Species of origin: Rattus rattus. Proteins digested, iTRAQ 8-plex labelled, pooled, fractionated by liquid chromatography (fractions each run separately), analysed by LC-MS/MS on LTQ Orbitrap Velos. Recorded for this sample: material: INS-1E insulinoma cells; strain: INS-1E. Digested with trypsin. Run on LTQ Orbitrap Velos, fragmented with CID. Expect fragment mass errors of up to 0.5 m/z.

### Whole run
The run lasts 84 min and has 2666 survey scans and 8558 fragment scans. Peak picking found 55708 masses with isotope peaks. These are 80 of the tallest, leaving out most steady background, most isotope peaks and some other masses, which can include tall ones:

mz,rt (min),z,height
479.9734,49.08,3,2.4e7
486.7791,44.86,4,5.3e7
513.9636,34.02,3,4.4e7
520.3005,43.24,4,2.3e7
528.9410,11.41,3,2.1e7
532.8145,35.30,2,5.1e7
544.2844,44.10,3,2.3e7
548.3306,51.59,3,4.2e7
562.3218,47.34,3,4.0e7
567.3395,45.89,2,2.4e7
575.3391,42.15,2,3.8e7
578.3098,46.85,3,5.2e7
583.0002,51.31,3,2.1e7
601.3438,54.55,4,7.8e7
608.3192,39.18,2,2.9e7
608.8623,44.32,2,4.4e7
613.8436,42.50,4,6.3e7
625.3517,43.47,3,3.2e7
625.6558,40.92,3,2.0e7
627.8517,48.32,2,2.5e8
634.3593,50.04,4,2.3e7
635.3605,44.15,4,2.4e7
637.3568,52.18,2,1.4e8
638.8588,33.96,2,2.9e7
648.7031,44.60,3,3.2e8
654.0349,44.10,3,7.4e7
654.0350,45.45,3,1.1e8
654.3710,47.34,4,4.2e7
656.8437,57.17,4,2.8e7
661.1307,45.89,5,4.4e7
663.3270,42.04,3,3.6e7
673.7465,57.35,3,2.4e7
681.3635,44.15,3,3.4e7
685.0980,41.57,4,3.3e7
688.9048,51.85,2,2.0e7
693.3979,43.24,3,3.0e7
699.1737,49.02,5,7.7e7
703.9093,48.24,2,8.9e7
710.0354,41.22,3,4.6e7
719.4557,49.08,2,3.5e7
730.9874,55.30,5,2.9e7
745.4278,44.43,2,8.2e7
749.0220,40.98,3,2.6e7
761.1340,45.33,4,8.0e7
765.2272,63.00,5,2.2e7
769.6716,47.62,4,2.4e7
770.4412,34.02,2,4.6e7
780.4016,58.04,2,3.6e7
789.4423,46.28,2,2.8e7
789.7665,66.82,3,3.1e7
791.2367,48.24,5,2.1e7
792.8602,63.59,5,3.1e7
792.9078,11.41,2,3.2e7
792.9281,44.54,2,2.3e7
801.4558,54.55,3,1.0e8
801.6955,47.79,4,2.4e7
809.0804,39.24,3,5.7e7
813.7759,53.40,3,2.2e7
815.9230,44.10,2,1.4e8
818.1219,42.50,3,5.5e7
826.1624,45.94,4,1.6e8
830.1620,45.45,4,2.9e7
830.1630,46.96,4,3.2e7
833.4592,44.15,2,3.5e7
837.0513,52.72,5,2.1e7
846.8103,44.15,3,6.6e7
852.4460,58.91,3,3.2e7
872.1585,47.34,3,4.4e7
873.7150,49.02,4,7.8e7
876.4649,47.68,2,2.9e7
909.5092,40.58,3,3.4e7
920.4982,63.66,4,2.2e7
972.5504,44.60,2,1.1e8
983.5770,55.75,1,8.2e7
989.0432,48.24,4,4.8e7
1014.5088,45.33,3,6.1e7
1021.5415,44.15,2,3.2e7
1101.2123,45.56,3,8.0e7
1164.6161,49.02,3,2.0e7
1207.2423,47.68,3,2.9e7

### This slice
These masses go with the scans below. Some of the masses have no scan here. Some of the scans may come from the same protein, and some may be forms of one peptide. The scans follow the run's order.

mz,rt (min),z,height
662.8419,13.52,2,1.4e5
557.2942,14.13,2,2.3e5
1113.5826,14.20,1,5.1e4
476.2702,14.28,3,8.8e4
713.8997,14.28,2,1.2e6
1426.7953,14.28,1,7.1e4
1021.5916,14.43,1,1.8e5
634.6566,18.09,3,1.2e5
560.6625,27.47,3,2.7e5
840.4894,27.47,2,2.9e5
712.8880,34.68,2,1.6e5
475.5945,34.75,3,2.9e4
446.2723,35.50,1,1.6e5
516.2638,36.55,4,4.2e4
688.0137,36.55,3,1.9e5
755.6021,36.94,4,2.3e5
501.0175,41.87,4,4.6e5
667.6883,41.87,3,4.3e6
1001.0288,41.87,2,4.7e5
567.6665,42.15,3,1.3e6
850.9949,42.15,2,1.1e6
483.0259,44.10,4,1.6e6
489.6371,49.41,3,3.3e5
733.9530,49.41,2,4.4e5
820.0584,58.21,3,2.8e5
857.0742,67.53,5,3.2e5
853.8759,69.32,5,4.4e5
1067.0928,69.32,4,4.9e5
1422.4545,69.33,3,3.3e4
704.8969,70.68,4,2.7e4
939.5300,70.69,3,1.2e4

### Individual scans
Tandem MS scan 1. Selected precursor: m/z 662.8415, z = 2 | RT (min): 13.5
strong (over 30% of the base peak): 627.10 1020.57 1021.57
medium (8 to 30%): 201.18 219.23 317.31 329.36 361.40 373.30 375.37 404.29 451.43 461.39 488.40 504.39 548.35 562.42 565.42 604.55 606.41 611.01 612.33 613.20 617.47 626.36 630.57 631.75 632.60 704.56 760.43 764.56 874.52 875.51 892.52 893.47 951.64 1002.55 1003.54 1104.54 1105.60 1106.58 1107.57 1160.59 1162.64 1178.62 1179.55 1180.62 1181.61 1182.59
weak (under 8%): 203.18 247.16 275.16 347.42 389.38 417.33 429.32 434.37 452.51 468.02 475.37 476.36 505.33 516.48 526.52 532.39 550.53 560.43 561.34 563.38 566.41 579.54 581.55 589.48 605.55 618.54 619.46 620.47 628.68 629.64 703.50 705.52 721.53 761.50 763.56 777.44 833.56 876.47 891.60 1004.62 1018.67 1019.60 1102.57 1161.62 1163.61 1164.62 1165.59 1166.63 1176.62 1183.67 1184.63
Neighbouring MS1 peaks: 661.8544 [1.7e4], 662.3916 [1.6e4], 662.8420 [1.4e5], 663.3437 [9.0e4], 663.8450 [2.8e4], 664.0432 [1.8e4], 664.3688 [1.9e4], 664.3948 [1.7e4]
Proposed peptide: not identified

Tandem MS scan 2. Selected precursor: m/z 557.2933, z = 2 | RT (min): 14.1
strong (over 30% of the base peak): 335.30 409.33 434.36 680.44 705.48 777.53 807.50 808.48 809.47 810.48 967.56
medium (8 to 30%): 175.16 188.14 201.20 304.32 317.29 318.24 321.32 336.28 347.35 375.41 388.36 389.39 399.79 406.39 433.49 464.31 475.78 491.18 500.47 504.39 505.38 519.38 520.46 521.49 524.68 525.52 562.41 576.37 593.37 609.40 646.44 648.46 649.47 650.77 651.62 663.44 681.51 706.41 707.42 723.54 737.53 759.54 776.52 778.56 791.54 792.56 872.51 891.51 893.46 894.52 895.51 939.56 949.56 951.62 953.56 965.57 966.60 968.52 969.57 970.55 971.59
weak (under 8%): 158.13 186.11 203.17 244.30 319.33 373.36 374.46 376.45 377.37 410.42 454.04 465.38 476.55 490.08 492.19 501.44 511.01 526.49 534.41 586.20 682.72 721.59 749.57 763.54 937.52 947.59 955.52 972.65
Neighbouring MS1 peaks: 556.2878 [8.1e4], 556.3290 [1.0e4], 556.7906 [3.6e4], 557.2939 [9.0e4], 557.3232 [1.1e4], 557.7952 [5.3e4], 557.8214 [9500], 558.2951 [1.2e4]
Proposed peptide: (itraq8)-EAAEAYR (very likely)
From: N(alpha)-acetyltransferase 15, NatA auxiliary subunit (Naa15, D3ZD89, Rattus norvegicus)
Identified fragments: 175.16 y1, 409.33 y3, 609.40 y5, 680.44 y6, 434.36 b1, 505.38 b2, 576.37 b3, 705.48 b4, 776.52 b5, 939.56 b6, 158.13 y1-NH3, 663.44 y6-NH3, 406.39 a1, 410.42 y3+i, 681.51 y6+i

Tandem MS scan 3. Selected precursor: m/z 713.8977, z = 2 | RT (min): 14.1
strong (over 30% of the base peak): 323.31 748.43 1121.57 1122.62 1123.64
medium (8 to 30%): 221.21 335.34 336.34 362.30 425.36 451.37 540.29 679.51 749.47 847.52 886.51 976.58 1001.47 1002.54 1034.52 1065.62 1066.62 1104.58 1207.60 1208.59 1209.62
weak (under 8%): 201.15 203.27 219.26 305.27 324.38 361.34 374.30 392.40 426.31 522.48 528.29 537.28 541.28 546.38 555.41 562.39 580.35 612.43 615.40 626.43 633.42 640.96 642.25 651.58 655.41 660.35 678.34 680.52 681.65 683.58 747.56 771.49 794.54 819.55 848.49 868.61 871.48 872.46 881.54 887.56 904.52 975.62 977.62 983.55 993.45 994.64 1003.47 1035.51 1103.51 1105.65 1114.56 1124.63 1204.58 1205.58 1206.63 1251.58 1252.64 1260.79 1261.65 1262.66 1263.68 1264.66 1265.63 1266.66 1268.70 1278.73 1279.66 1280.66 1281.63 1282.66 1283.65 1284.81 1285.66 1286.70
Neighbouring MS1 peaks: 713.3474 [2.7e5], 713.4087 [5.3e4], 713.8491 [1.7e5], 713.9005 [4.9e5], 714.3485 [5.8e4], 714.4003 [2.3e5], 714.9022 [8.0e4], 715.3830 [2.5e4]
Proposed peptide: (itraq8)-GPSSDVEK(itraq8) (very likely)
From: Vigilin (Hdlbp, Q9Z1A6, Rattus norvegicus)
Identified fragments: 451.37 y1, 580.35 y2, 679.51 y3, 794.54 y4, 881.54 y5, 1065.62 y7, 362.30 b1, 546.38 b3, 633.42 b4, 748.43 b5, 847.52 b6, 976.58 b7, 562.39 y2-H2O, 528.29 b3-H2O, 615.40 b4-H2O, 819.55 a6, 680.52 y3+i, 749.47 b5+i, 848.49 b6+i, 977.62 b7+i, 1066.62 y7+i

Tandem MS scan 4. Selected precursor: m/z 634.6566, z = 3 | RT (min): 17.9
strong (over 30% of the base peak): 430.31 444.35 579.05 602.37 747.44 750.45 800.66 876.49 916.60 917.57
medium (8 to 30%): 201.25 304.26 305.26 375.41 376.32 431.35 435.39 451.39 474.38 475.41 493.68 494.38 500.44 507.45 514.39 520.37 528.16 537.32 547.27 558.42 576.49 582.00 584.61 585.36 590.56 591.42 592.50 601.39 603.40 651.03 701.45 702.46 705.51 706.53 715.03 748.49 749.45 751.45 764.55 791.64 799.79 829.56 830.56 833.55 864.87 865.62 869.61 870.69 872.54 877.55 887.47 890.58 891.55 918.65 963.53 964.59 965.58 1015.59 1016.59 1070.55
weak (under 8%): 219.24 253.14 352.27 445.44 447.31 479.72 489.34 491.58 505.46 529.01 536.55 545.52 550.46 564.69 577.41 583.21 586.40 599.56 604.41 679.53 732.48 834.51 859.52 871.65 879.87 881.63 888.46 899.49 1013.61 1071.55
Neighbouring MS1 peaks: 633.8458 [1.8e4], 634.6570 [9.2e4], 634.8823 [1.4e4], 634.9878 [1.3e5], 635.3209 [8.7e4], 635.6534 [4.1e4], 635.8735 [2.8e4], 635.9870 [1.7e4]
Proposed peptide: (itraq8)-TNDDHVSQVQAVER (near certain)
From: IQ motif and Sec7 domain ArfGEF 2 (Iqsec2, A0A8I6GKX8, Rattus norvegicus)
Identified fragments: 304.26 y2, 474.38 y4, 602.37 y5, 701.45 y6, 829.56 y7, 916.60 y8, 1015.59 y9, 520.37 b2, 887.47 b5, 444.35 b5(2+), 537.32 b7(2+), 601.39 b8(2+), 651.03 b9(2+), 715.03 b10(2+), 585.36 y5-NH3, 899.49 y8-NH3, 732.48 b4-H2O, 592.50 b8-H2O(2+), 859.52 a5, 750.45 b4 or b11(2+), 586.40 y5-NH3+i, 603.40 y5+i, 702.46 y6+i, 830.56 y7+i, 888.46 b5+i, 917.57 y8+i, 1016.59 y9+i

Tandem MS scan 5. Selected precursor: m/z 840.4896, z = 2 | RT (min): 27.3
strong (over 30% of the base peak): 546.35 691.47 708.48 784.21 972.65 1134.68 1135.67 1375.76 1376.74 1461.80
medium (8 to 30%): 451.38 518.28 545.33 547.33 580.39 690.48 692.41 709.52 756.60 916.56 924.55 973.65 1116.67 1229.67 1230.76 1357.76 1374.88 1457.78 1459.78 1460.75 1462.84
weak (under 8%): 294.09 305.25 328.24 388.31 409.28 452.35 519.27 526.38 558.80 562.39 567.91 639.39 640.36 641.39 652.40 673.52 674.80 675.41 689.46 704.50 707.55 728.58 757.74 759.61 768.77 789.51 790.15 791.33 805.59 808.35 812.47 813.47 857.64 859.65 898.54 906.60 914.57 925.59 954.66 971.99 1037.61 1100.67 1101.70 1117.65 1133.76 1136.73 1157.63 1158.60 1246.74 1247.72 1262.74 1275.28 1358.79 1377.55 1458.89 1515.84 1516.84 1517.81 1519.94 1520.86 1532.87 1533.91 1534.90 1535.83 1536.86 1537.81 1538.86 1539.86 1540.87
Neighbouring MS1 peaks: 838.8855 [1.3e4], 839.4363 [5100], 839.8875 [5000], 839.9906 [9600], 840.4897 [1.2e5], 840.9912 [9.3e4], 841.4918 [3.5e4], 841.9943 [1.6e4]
Proposed peptide: (ac)-AK(itraq8)PLTDQEK(itraq8) (near certain)
From: Glycogen phosphorylase, liver form (Pygl, P09811, Rattus norvegicus)
Identified fragments: 451.38 y1, 580.39 y2, 708.48 y3, 924.55 y5, 1037.61 y6, 1134.68 y7, 567.91 y7(2+), 784.21 y8(2+), 546.35 b2, 756.60 b4, 857.64 b5, 972.65 b6, 1100.67 b7, 1229.67 b8, 562.39 y2-H2O, 690.48 y3-H2O, 691.47 y3-NH3, 805.59 y4-H2O, 906.60 y5-H2O, 1116.67 y7-H2O, 954.66 b6-H2O, 518.28 a2, 728.58 a4, 452.35 y1+i, 547.33 b2+i, 692.41 y3-NH3+i, 709.52 y3+i, 757.74 b4+i, 925.59 y5+i, 973.65 b6+i, 1101.70 b7+i, 1135.67 y7+i, 1230.76 b8+i

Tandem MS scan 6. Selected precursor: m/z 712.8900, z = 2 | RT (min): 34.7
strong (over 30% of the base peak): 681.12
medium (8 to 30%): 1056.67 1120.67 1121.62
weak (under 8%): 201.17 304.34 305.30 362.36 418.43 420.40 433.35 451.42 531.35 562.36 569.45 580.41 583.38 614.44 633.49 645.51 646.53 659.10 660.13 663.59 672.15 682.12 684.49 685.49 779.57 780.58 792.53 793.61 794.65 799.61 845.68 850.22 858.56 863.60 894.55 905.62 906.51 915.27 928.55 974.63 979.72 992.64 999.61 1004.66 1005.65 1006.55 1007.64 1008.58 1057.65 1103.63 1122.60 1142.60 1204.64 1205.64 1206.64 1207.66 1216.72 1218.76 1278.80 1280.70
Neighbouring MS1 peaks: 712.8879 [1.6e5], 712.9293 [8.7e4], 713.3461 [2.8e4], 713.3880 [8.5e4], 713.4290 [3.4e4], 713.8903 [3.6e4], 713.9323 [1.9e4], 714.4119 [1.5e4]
Proposed peptide: (itraq8)-GAETELVVM(ox)R (very likely)
From: non-specific serine/threonine protein kinase (Mast3, A0A8I6A5R8, Rattus norvegicus)
Identified fragments: 362.36 b1, 562.36 b3, 792.53 b5, 1004.66 b7, 646.53 b4-NH3, 793.61 b5+i, 1005.65 b7+i

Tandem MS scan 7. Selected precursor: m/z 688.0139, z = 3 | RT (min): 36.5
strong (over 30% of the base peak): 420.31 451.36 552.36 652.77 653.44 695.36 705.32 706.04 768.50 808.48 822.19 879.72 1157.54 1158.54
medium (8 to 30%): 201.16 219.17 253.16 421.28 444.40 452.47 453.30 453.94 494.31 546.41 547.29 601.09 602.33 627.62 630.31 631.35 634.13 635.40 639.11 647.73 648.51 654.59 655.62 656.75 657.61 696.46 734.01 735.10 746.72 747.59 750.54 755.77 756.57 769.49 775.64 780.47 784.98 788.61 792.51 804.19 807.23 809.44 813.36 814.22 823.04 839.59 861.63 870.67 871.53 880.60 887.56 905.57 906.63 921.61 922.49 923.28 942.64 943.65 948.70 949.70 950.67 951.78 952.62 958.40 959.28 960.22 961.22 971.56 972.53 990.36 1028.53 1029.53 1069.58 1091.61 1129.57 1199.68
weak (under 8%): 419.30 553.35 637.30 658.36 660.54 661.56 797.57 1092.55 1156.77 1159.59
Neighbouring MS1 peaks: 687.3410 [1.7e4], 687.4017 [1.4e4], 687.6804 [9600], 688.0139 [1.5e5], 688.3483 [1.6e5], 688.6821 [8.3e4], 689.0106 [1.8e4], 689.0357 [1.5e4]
Proposed peptide: (itraq8)-DGW(diox)LYGEHDTTK(itraq8) (very likely)
From: BAR/IMD domain-containing adapter protein 2-like 1 (Baiap2l1, Q3KR97, Rattus norvegicus)
Identified fragments: 451.36 y1, 552.36 y2, 653.44 y3, 768.50 y4, 905.57 y5, 453.30 y5(2+), 1091.61 y7, 546.41 y7(2+), 419.30 y8(3+), 822.19 y11(2+), 420.31 b1, 695.36 b3, 808.48 b4, 971.56 b5, 1028.53 b6, 1157.54 b7, 705.32 b9(2+), 635.40 y3-H2O, 887.56 y5-H2O, 797.57 b11-H2O(2+), 780.47 a4, 421.28 b1+i, 452.47 y1+i, 553.35 y2+i, 654.59 y3+i, 696.46 b3+i, 769.49 y4+i, 809.44 b4+i, 906.63 y5+i, 972.53 b5+i, 1029.53 b6+i, 1092.55 y7+i, 1158.54 b7+i

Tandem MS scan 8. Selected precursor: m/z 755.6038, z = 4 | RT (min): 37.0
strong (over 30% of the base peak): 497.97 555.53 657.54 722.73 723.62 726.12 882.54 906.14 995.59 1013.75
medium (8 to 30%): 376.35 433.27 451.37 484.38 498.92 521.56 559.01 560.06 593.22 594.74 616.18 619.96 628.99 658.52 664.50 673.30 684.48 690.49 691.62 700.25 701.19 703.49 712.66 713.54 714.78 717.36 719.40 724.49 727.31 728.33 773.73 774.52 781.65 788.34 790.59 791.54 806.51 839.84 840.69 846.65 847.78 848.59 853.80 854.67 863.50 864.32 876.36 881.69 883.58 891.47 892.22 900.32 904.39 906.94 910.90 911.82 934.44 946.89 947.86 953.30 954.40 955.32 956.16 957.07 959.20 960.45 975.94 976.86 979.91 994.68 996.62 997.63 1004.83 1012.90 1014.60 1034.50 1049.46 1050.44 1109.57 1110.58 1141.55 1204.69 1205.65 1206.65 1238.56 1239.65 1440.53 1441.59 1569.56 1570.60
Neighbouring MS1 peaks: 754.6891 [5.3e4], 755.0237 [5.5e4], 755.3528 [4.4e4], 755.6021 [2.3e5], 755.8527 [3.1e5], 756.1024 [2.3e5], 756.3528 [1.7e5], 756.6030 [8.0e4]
Proposed peptide: (itraq8)-AGC(cam)EC(cam)LNESDEHGFDNC(cam)LRK(itraq8) (near certain)
From: Thioredoxin-like protein 1 (Txnl1, Q920J4, Rattus norvegicus)
Identified fragments: 451.37 y1, 994.68 y5, 497.97 y5(2+), 657.54 y8(2+), 726.12 y9(2+), 790.59 y10(2+), 891.47 y12(2+), 376.35 b1, 433.27 b2, 995.59 b6, 1109.57 b7, 1238.56 b8, 1013.75 b15(2+), 555.53 y6(2+) or b7(2+), 882.54 b13(2+) or b5, 956.16 y13(2+) or b14(2+), 996.62 b6+i, 1110.58 b7+i, 1239.65 b8+i

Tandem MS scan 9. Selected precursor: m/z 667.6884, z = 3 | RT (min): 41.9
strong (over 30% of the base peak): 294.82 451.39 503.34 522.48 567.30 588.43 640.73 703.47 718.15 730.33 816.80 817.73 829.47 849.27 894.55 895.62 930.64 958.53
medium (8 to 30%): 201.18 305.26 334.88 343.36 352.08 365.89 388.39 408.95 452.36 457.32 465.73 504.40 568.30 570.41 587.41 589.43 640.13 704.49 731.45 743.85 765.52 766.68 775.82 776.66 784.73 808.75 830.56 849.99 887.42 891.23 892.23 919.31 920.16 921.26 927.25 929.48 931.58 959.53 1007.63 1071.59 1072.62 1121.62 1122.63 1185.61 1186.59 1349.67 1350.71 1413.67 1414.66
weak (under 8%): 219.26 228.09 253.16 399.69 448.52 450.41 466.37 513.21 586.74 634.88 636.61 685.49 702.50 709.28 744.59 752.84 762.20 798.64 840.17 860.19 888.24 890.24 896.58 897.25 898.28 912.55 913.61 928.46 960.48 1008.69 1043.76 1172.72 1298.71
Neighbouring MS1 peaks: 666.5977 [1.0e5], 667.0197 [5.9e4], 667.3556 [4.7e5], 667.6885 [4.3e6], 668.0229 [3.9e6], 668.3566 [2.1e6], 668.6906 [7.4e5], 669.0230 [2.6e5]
Proposed peptide: (itraq8)-M(ox)DYVEINIDHK(itraq8) (near certain)
From: Vigilin (Hdlbp, Q9Z1A6, Rattus norvegicus)
Identified fragments: 451.39 y1, 588.43 y2, 294.82 y2(2+), 703.47 y3, 408.95 y4(2+), 930.64 y5, 465.73 y5(2+), 1043.76 y6, 522.48 y6(2+), 1172.72 y7, 586.74 y7(2+), 636.61 y8(2+), 718.15 y9(2+), 567.30 b2, 730.33 b3, 365.89 b3(2+), 829.47 b4, 958.53 b5, 1071.59 b6, 1185.61 b7, 1298.71 b8, 1413.67 b9, 570.41 y2-H2O, 685.49 y3-H2O, 912.55 y5-H2O, 702.50 a3, 775.82 b10(2+) or y10(2+), 568.30 b2+i, 589.43 y2+i, 704.49 y3+i, 731.45 b3+i, 830.56 b4+i, 931.58 y5+i, 959.53 b5+i, 1072.62 b6+i, 1186.59 b7+i, 1414.66 b9+i

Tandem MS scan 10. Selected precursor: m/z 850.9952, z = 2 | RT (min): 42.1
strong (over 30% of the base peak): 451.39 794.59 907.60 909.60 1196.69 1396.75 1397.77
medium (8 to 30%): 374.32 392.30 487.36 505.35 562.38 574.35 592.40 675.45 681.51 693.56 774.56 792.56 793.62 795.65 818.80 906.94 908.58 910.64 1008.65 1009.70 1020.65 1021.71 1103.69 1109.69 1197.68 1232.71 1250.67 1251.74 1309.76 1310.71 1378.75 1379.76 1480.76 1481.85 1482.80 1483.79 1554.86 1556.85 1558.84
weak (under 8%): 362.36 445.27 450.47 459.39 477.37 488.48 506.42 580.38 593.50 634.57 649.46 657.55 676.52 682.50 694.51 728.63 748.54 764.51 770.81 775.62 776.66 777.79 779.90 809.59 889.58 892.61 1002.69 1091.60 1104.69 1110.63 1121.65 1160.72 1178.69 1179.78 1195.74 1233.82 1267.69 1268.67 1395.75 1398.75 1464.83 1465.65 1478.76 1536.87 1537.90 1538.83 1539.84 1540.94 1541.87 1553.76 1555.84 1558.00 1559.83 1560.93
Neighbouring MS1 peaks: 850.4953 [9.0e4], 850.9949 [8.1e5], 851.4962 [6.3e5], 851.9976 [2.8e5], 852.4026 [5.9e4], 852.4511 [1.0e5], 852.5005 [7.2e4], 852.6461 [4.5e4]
Proposed peptide: (itraq8)-SISTVDLTEK(itraq8) (near certain)
From: BAR/IMD domain-containing adapter protein 2-like 1 (Baiap2l1, Q3KR97, Rattus norvegicus)
Identified fragments: 451.39 y1, 580.38 y2, 681.51 y3, 794.59 y4, 909.60 y5, 1008.65 y6, 1109.69 y7, 1196.69 y8, 1309.76 y9, 392.30 b1, 505.35 b2, 592.40 b3, 693.56 b4, 792.56 b5, 907.60 b6, 1020.65 b7, 1121.65 b8, 1250.67 b9, 562.38 y2-H2O, 892.61 y5-NH3, 1091.60 y7-H2O, 1178.69 y8-H2O, 487.36 b2-H2O, 574.35 b3-H2O, 675.45 b4-H2O, 774.56 b5-H2O, 889.58 b6-H2O, 1002.69 b7-H2O, 1103.69 b8-H2O, 1232.71 b9-H2O, 477.37 a2, 764.51 a5, 488.48 b2-H2O+i, 506.42 b2+i, 593.50 b3+i, 676.52 b4-H2O+i, 682.50 y3+i, 694.51 b4+i, 775.62 b5-H2O+i, 793.62 b5+i, 795.65 y4+i, 908.58 b6+i, 910.64 y5+i, 1009.70 y6+i, 1021.71 b7+i, 1104.69 b8-H2O+i, 1110.63 y7+i, 1197.68 y8+i, 1233.82 b9-H2O+i, 1251.74 b9+i, 1310.71 y9+i

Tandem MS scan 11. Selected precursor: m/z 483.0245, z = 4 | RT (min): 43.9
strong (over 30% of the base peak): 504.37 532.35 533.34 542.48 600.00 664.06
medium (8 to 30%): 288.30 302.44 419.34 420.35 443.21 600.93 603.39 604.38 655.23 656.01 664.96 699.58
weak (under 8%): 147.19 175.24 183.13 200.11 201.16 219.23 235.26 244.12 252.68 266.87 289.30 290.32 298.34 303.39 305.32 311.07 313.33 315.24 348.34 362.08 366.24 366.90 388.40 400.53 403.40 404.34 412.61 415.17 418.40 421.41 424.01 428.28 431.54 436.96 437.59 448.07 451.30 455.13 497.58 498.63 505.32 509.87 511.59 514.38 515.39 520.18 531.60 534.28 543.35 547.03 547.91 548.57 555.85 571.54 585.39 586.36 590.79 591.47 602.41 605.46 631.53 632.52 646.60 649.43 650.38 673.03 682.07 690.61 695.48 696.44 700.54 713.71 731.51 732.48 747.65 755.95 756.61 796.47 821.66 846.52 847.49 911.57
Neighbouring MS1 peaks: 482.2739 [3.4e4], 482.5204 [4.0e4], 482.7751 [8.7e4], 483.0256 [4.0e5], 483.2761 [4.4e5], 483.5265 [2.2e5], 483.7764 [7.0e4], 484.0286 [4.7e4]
Proposed peptide: not identified

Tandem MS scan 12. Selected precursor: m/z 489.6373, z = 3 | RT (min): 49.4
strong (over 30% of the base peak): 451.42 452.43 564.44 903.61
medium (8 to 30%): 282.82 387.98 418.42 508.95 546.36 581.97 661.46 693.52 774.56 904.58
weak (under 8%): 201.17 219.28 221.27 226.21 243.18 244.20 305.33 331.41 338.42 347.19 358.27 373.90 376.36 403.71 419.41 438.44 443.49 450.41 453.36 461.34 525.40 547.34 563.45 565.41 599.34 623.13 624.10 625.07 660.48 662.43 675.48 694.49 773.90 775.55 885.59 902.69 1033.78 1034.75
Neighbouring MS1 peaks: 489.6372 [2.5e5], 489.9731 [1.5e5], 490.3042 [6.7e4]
Proposed peptide: (itraq8)-LQDLELK(itraq8) (near certain)
From: Vigilin (Hdlbp, Q9Z1A6, Rattus norvegicus) (or a close relative)
Identified fragments: 451.42 y1, 564.44 y2, 282.82 y2(2+), 693.52 y3, 461.34 y5(2+), 418.42 b1, 546.36 b2, 661.46 b3, 774.56 b4, 387.98 b4(2+), 903.61 b5, 508.95 b6(2+), 675.48 y3-H2O, 443.49 b5-H2O(2+), 419.41 b1+i, 547.34 b2+i, 565.41 y2+i, 662.43 b3+i, 694.49 y3+i, 775.55 b4+i, 904.58 b5+i

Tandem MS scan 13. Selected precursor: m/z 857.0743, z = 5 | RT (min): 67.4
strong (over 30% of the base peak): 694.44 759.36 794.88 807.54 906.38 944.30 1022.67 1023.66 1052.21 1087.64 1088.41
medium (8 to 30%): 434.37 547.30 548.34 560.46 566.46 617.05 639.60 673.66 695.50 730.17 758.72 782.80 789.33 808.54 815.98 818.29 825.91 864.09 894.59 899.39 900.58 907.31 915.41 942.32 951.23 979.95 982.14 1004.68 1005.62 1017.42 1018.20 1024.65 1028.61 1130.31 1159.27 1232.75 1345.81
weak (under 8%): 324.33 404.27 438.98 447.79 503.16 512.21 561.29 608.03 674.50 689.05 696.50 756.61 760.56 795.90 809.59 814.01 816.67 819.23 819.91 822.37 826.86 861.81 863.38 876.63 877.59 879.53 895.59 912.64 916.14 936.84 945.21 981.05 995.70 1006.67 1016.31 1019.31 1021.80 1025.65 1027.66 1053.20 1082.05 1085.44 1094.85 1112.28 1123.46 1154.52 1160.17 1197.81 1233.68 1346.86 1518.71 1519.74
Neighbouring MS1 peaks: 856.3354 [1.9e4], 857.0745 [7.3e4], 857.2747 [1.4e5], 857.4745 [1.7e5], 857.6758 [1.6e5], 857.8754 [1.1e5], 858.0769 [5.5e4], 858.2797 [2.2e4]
Proposed peptide: (itraq8)-EIFLSQPILLELEAP(ox)LK(itraq8)IC(cam)GDIHGQYYDLLR (likely); else (itraq8)-EIFLSQPILLELEAPLK(itraq8)IC(cam)GDIH(ox)GQYYDLLR (long shot)
Positional isomers that this scan does not fully resolve.
From: Serine/threonine-protein phosphatase PP1-alpha catalytic subunit (Ppp1ca, P62138, Rattus norvegicus) (or a close relative), if the peptide is right
Identified fragments under the best match: 1027.66 y8, 639.60 y10(2+), 818.29 y18(3+), 979.95 y22(3+), 1017.42 y23(3+), 1087.64 y25(3+), 1130.31 y26(3+), 1159.27 y27(3+), 434.37 b1, 547.30 b2, 694.44 b3, 807.54 b4, 894.59 b5, 1022.67 b6, 560.46 b7(2+), 1232.75 b8, 617.05 b8(2+), 1345.81 b9, 673.66 b9(2+), 730.17 b10(2+), 951.23 b14(2+), 876.63 b5-H2O, 1004.68 b6-H2O, 794.88 y17(3+) or b11(2+), 695.50 b3+i, 808.54 b4+i, 895.59 b5+i, 1023.66 b6+i, 1233.68 b8+i, 1346.86 b9+i

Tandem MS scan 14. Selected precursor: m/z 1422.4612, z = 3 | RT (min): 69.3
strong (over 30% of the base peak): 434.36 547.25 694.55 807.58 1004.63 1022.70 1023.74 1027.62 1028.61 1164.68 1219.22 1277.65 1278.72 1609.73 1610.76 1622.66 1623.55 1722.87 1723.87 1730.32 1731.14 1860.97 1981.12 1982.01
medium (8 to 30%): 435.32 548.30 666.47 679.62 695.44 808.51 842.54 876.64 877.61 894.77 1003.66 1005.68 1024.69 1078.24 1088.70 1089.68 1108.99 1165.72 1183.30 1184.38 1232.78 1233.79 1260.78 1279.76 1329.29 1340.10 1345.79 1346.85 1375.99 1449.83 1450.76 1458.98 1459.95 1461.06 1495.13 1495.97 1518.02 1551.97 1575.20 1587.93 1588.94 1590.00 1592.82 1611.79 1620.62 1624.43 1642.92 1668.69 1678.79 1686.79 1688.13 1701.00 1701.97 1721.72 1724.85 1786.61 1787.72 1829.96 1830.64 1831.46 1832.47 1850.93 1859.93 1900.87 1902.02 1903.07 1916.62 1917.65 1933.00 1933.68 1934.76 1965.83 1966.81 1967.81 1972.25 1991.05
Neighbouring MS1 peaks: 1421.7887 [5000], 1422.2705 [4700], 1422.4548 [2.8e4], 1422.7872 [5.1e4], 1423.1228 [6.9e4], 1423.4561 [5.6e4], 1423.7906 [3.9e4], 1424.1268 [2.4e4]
Proposed peptide: (itraq8)-EIFLSQPILLELEAPLK(itraq8)IC(cam)GDIHGQYYDLLR (very likely)
From: Serine/threonine-protein phosphatase PP1-alpha catalytic subunit (Ppp1ca, P62138, Rattus norvegicus) (or a close relative)
Identified fragments: 842.54 y6, 1027.62 y8, 1164.68 y9, 1277.65 y10, 1449.83 y12, 1609.73 y13, 1722.87 y14, 1078.24 y15(2+), 1183.30 y17(2+), 1340.10 y20(2+), 1461.06 y22(2+), 1622.66 y25(2+), 1686.79 y26(2+), 1730.32 y27(2+), 1786.61 y28(2+), 1916.62 y30(2+), 434.36 b1, 694.55 b3, 807.58 b4, 1022.70 b6, 1232.78 b8, 1345.79 b9, 1458.98 b10, 1587.93 b11, 1701.00 b12, 1495.13 b21(2+), 1933.00 b28(2+), 1592.82 y13-NH3, 876.64 b5-H2O, 1004.63 b6-H2O, 666.47 a3, 435.32 b1+i, 695.44 b3+i, 808.51 b4+i, 877.61 b5-H2O+i, 1023.74 b6+i, 1165.72 y9+i, 1233.79 b8+i, 1278.72 y10+i, 1346.85 b9+i, 1459.95 b10+i, 1588.94 b11+i, 1610.76 y13+i, 1701.97 b12+i, 1723.87 y14+i

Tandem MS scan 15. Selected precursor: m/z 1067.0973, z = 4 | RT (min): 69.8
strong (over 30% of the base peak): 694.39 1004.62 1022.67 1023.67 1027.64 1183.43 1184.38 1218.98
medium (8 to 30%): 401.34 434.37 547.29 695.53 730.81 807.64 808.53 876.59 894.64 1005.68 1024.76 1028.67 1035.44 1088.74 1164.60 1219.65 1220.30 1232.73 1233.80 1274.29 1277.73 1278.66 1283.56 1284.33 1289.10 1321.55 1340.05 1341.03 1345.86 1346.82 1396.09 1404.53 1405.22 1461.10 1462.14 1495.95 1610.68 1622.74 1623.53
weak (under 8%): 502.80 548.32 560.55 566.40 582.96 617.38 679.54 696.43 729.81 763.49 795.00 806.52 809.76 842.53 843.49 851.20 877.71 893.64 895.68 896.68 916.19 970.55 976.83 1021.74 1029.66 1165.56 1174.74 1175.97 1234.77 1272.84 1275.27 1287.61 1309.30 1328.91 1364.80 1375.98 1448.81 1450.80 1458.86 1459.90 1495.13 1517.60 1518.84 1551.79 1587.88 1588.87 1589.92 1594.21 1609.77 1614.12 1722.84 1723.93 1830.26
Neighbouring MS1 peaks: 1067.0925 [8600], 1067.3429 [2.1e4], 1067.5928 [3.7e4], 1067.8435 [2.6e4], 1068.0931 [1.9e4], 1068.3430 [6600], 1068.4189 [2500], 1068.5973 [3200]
Same neutral mass as scan 14, in a different charge state. Recurring here: scan 14's y9, y10, y13, y14, y17(2+), y20(2+), y22(2+) and y25(2+).
Proposed peptide: (itraq8)-EIFLSQPILLELEAPLK(itraq8)IC(cam)GDIHGQYYDLLR (very likely)
From: Serine/threonine-protein phosphatase PP1-alpha catalytic subunit (Ppp1ca, P62138, Rattus norvegicus) (or a close relative)
Identified fragments: 401.34 y3, 679.54 y5, 842.53 y6, 970.55 y7, 1027.64 y8, 1164.60 y9, 582.96 y9(2+), 1277.73 y10, 1609.77 y13, 1722.84 y14, 1183.43 y17(2+), 1218.98 y18(2+), 1283.56 y19(2+), 1340.05 y20(2+), 1404.53 y21(2+), 1461.10 y22(2+), 1517.60 y23(2+), 1622.74 y25(2+), 434.37 b1, 547.29 b2, 694.39 b3, 807.64 b4, 894.64 b5, 1022.67 b6, 1232.73 b8, 1345.86 b9, 1458.86 b10, 1587.88 b11, 1830.26 b13, 1495.13 b21(2+), 1289.10 b28(3+), 1274.29 y19-H2O(2+), 876.59 b5-H2O, 1004.62 b6-H2O, 548.32 b2+i, 695.53 b3+i, 808.53 b4+i, 877.71 b5-H2O+i, 895.68 b5+i, 1005.68 b6-H2O+i, 1023.67 b6+i, 1028.67 y8+i, 1165.56 y9+i, 1233.80 b8+i, 1459.90 b10+i, 1588.87 b11+i

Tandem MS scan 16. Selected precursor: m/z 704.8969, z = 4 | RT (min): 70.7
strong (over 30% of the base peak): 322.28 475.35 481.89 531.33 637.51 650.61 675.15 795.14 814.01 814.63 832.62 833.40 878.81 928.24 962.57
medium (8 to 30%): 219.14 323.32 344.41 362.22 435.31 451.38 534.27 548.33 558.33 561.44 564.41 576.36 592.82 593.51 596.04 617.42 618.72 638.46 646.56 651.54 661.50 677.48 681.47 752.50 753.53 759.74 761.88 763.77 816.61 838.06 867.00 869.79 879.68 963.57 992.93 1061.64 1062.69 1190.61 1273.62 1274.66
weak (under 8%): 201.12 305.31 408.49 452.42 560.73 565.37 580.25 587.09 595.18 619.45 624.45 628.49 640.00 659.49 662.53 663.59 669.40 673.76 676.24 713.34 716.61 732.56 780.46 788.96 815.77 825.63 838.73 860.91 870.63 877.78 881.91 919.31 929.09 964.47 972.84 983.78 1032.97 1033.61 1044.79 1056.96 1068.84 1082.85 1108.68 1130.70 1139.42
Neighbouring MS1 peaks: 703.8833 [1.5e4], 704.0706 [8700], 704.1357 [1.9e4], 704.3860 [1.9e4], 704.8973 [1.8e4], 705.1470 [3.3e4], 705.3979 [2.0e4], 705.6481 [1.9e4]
Proposed peptide: (itraq8)-GLTEQEVETILDK(itraq8)AM(ox)VLFR (near certain)
From: Cullin-3 (Cul3, B5DF89, Rattus norvegicus)
Identified fragments: 322.28 y2, 435.31 y3, 534.27 y4, 681.47 y5, 752.50 y6, 650.61 y8(2+), 763.77 y10(2+), 814.01 y11(2+), 878.81 y12(2+), 928.24 y13(2+), 992.93 y14(2+), 362.22 b1, 475.35 b2, 576.36 b3, 962.57 b6, 481.89 b6(2+), 1061.64 b7, 531.33 b7(2+), 1190.61 b8, 596.04 b8(2+), 646.56 b9(2+), 759.74 b11(2+), 1068.84 b14(2+), 558.33 b3-H2O, 637.51 b9-H2O(2+), 548.33 a3, 677.48 a4, 753.53 y6+i, 963.57 b6+i, 1062.69 b7+i

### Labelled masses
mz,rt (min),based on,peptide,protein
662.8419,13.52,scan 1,unassigned,-
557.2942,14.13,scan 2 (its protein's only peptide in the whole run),(itraq8)-EAAEAYR,Naa15 (rests on one peptide)
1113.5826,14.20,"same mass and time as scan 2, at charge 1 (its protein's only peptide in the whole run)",(itraq8)-EAAEAYR,Naa15 (rests on one peptide)
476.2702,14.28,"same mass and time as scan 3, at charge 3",(itraq8)-GPSSDVEK(itraq8),Hdlbp
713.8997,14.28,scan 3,(itraq8)-GPSSDVEK(itraq8),Hdlbp
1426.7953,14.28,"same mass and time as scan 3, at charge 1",(itraq8)-GPSSDVEK(itraq8),Hdlbp
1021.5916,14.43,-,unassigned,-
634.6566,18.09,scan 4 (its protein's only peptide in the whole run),(itraq8)-TNDDHVSQVQAVER,Iqsec2 (rests on one peptide)
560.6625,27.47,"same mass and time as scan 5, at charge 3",(ac)-AK(itraq8)PLTDQEK(itraq8),Pygl
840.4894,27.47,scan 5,(ac)-AK(itraq8)PLTDQEK(itraq8),Pygl
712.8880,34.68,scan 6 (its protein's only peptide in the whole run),(itraq8)-GAETELVVM(ox)R,Mast3 (rests on one peptide)
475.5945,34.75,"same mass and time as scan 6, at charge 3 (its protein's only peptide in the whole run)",(itraq8)-GAETELVVM(ox)R,Mast3 (rests on one peptide)
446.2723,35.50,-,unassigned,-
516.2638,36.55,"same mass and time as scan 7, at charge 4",(itraq8)-DGW(diox)LYGEHDTTK(itraq8),Baiap2l1
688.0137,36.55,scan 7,(itraq8)-DGW(diox)LYGEHDTTK(itraq8),Baiap2l1
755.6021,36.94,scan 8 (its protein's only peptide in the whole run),(itraq8)-AGC(cam)EC(cam)LNESDEHGFDNC(cam)LRK(itraq8),Txnl1 (rests on one peptide)
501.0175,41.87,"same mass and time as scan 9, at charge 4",(itraq8)-M(ox)DYVEINIDHK(itraq8),Hdlbp
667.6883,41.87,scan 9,(itraq8)-M(ox)DYVEINIDHK(itraq8),Hdlbp
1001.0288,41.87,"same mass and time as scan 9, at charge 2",(itraq8)-M(ox)DYVEINIDHK(itraq8),Hdlbp
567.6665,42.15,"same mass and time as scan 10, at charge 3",(itraq8)-SISTVDLTEK(itraq8),Baiap2l1
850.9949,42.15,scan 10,(itraq8)-SISTVDLTEK(itraq8),Baiap2l1
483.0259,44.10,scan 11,unassigned,-
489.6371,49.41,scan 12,(itraq8)-LQDLELK(itraq8),Hdlbp (or a close relative)
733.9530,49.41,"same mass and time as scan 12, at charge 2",(itraq8)-LQDLELK(itraq8),Hdlbp (or a close relative)
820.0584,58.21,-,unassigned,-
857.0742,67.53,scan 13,(itraq8)-EIFLSQPILLELEAP(ox)LK(itraq8)IC(cam)GDIHGQYYDLLR (uncertain),"Ppp1ca (or a close relative), if the peptide is right"
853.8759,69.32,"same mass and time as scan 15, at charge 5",(itraq8)-EIFLSQPILLELEAPLK(itraq8)IC(cam)GDIHGQYYDLLR,Ppp1ca (or a close relative)
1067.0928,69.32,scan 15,(itraq8)-EIFLSQPILLELEAPLK(itraq8)IC(cam)GDIHGQYYDLLR,Ppp1ca (or a close relative)
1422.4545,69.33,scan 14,(itraq8)-EIFLSQPILLELEAPLK(itraq8)IC(cam)GDIHGQYYDLLR,Ppp1ca (or a close relative)
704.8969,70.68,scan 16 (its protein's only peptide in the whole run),(itraq8)-GLTEQEVETILDK(itraq8)AM(ox)VLFR,Cul3 (rests on one peptide)
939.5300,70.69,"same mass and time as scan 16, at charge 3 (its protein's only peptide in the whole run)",(itraq8)-GLTEQEVETILDK(itraq8)AM(ox)VLFR,Cul3 (rests on one peptide)

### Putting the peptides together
- Scans 3, 9 and 12: 3 peptides of Vigilin (Hdlbp, Q9Z1A6, Rattus norvegicus). These scans cover residues 173-179, 435-445 and 704-711 of its 1268 residues. 1 of the peptides could also come from a close relative.
- Scans 7 and 10: 2 peptides of BAR/IMD domain-containing adapter protein 2-like 1 (Baiap2l1, Q3KR97, Rattus norvegicus). These scans cover residues 377-388 and 421-430 of its 516 residues.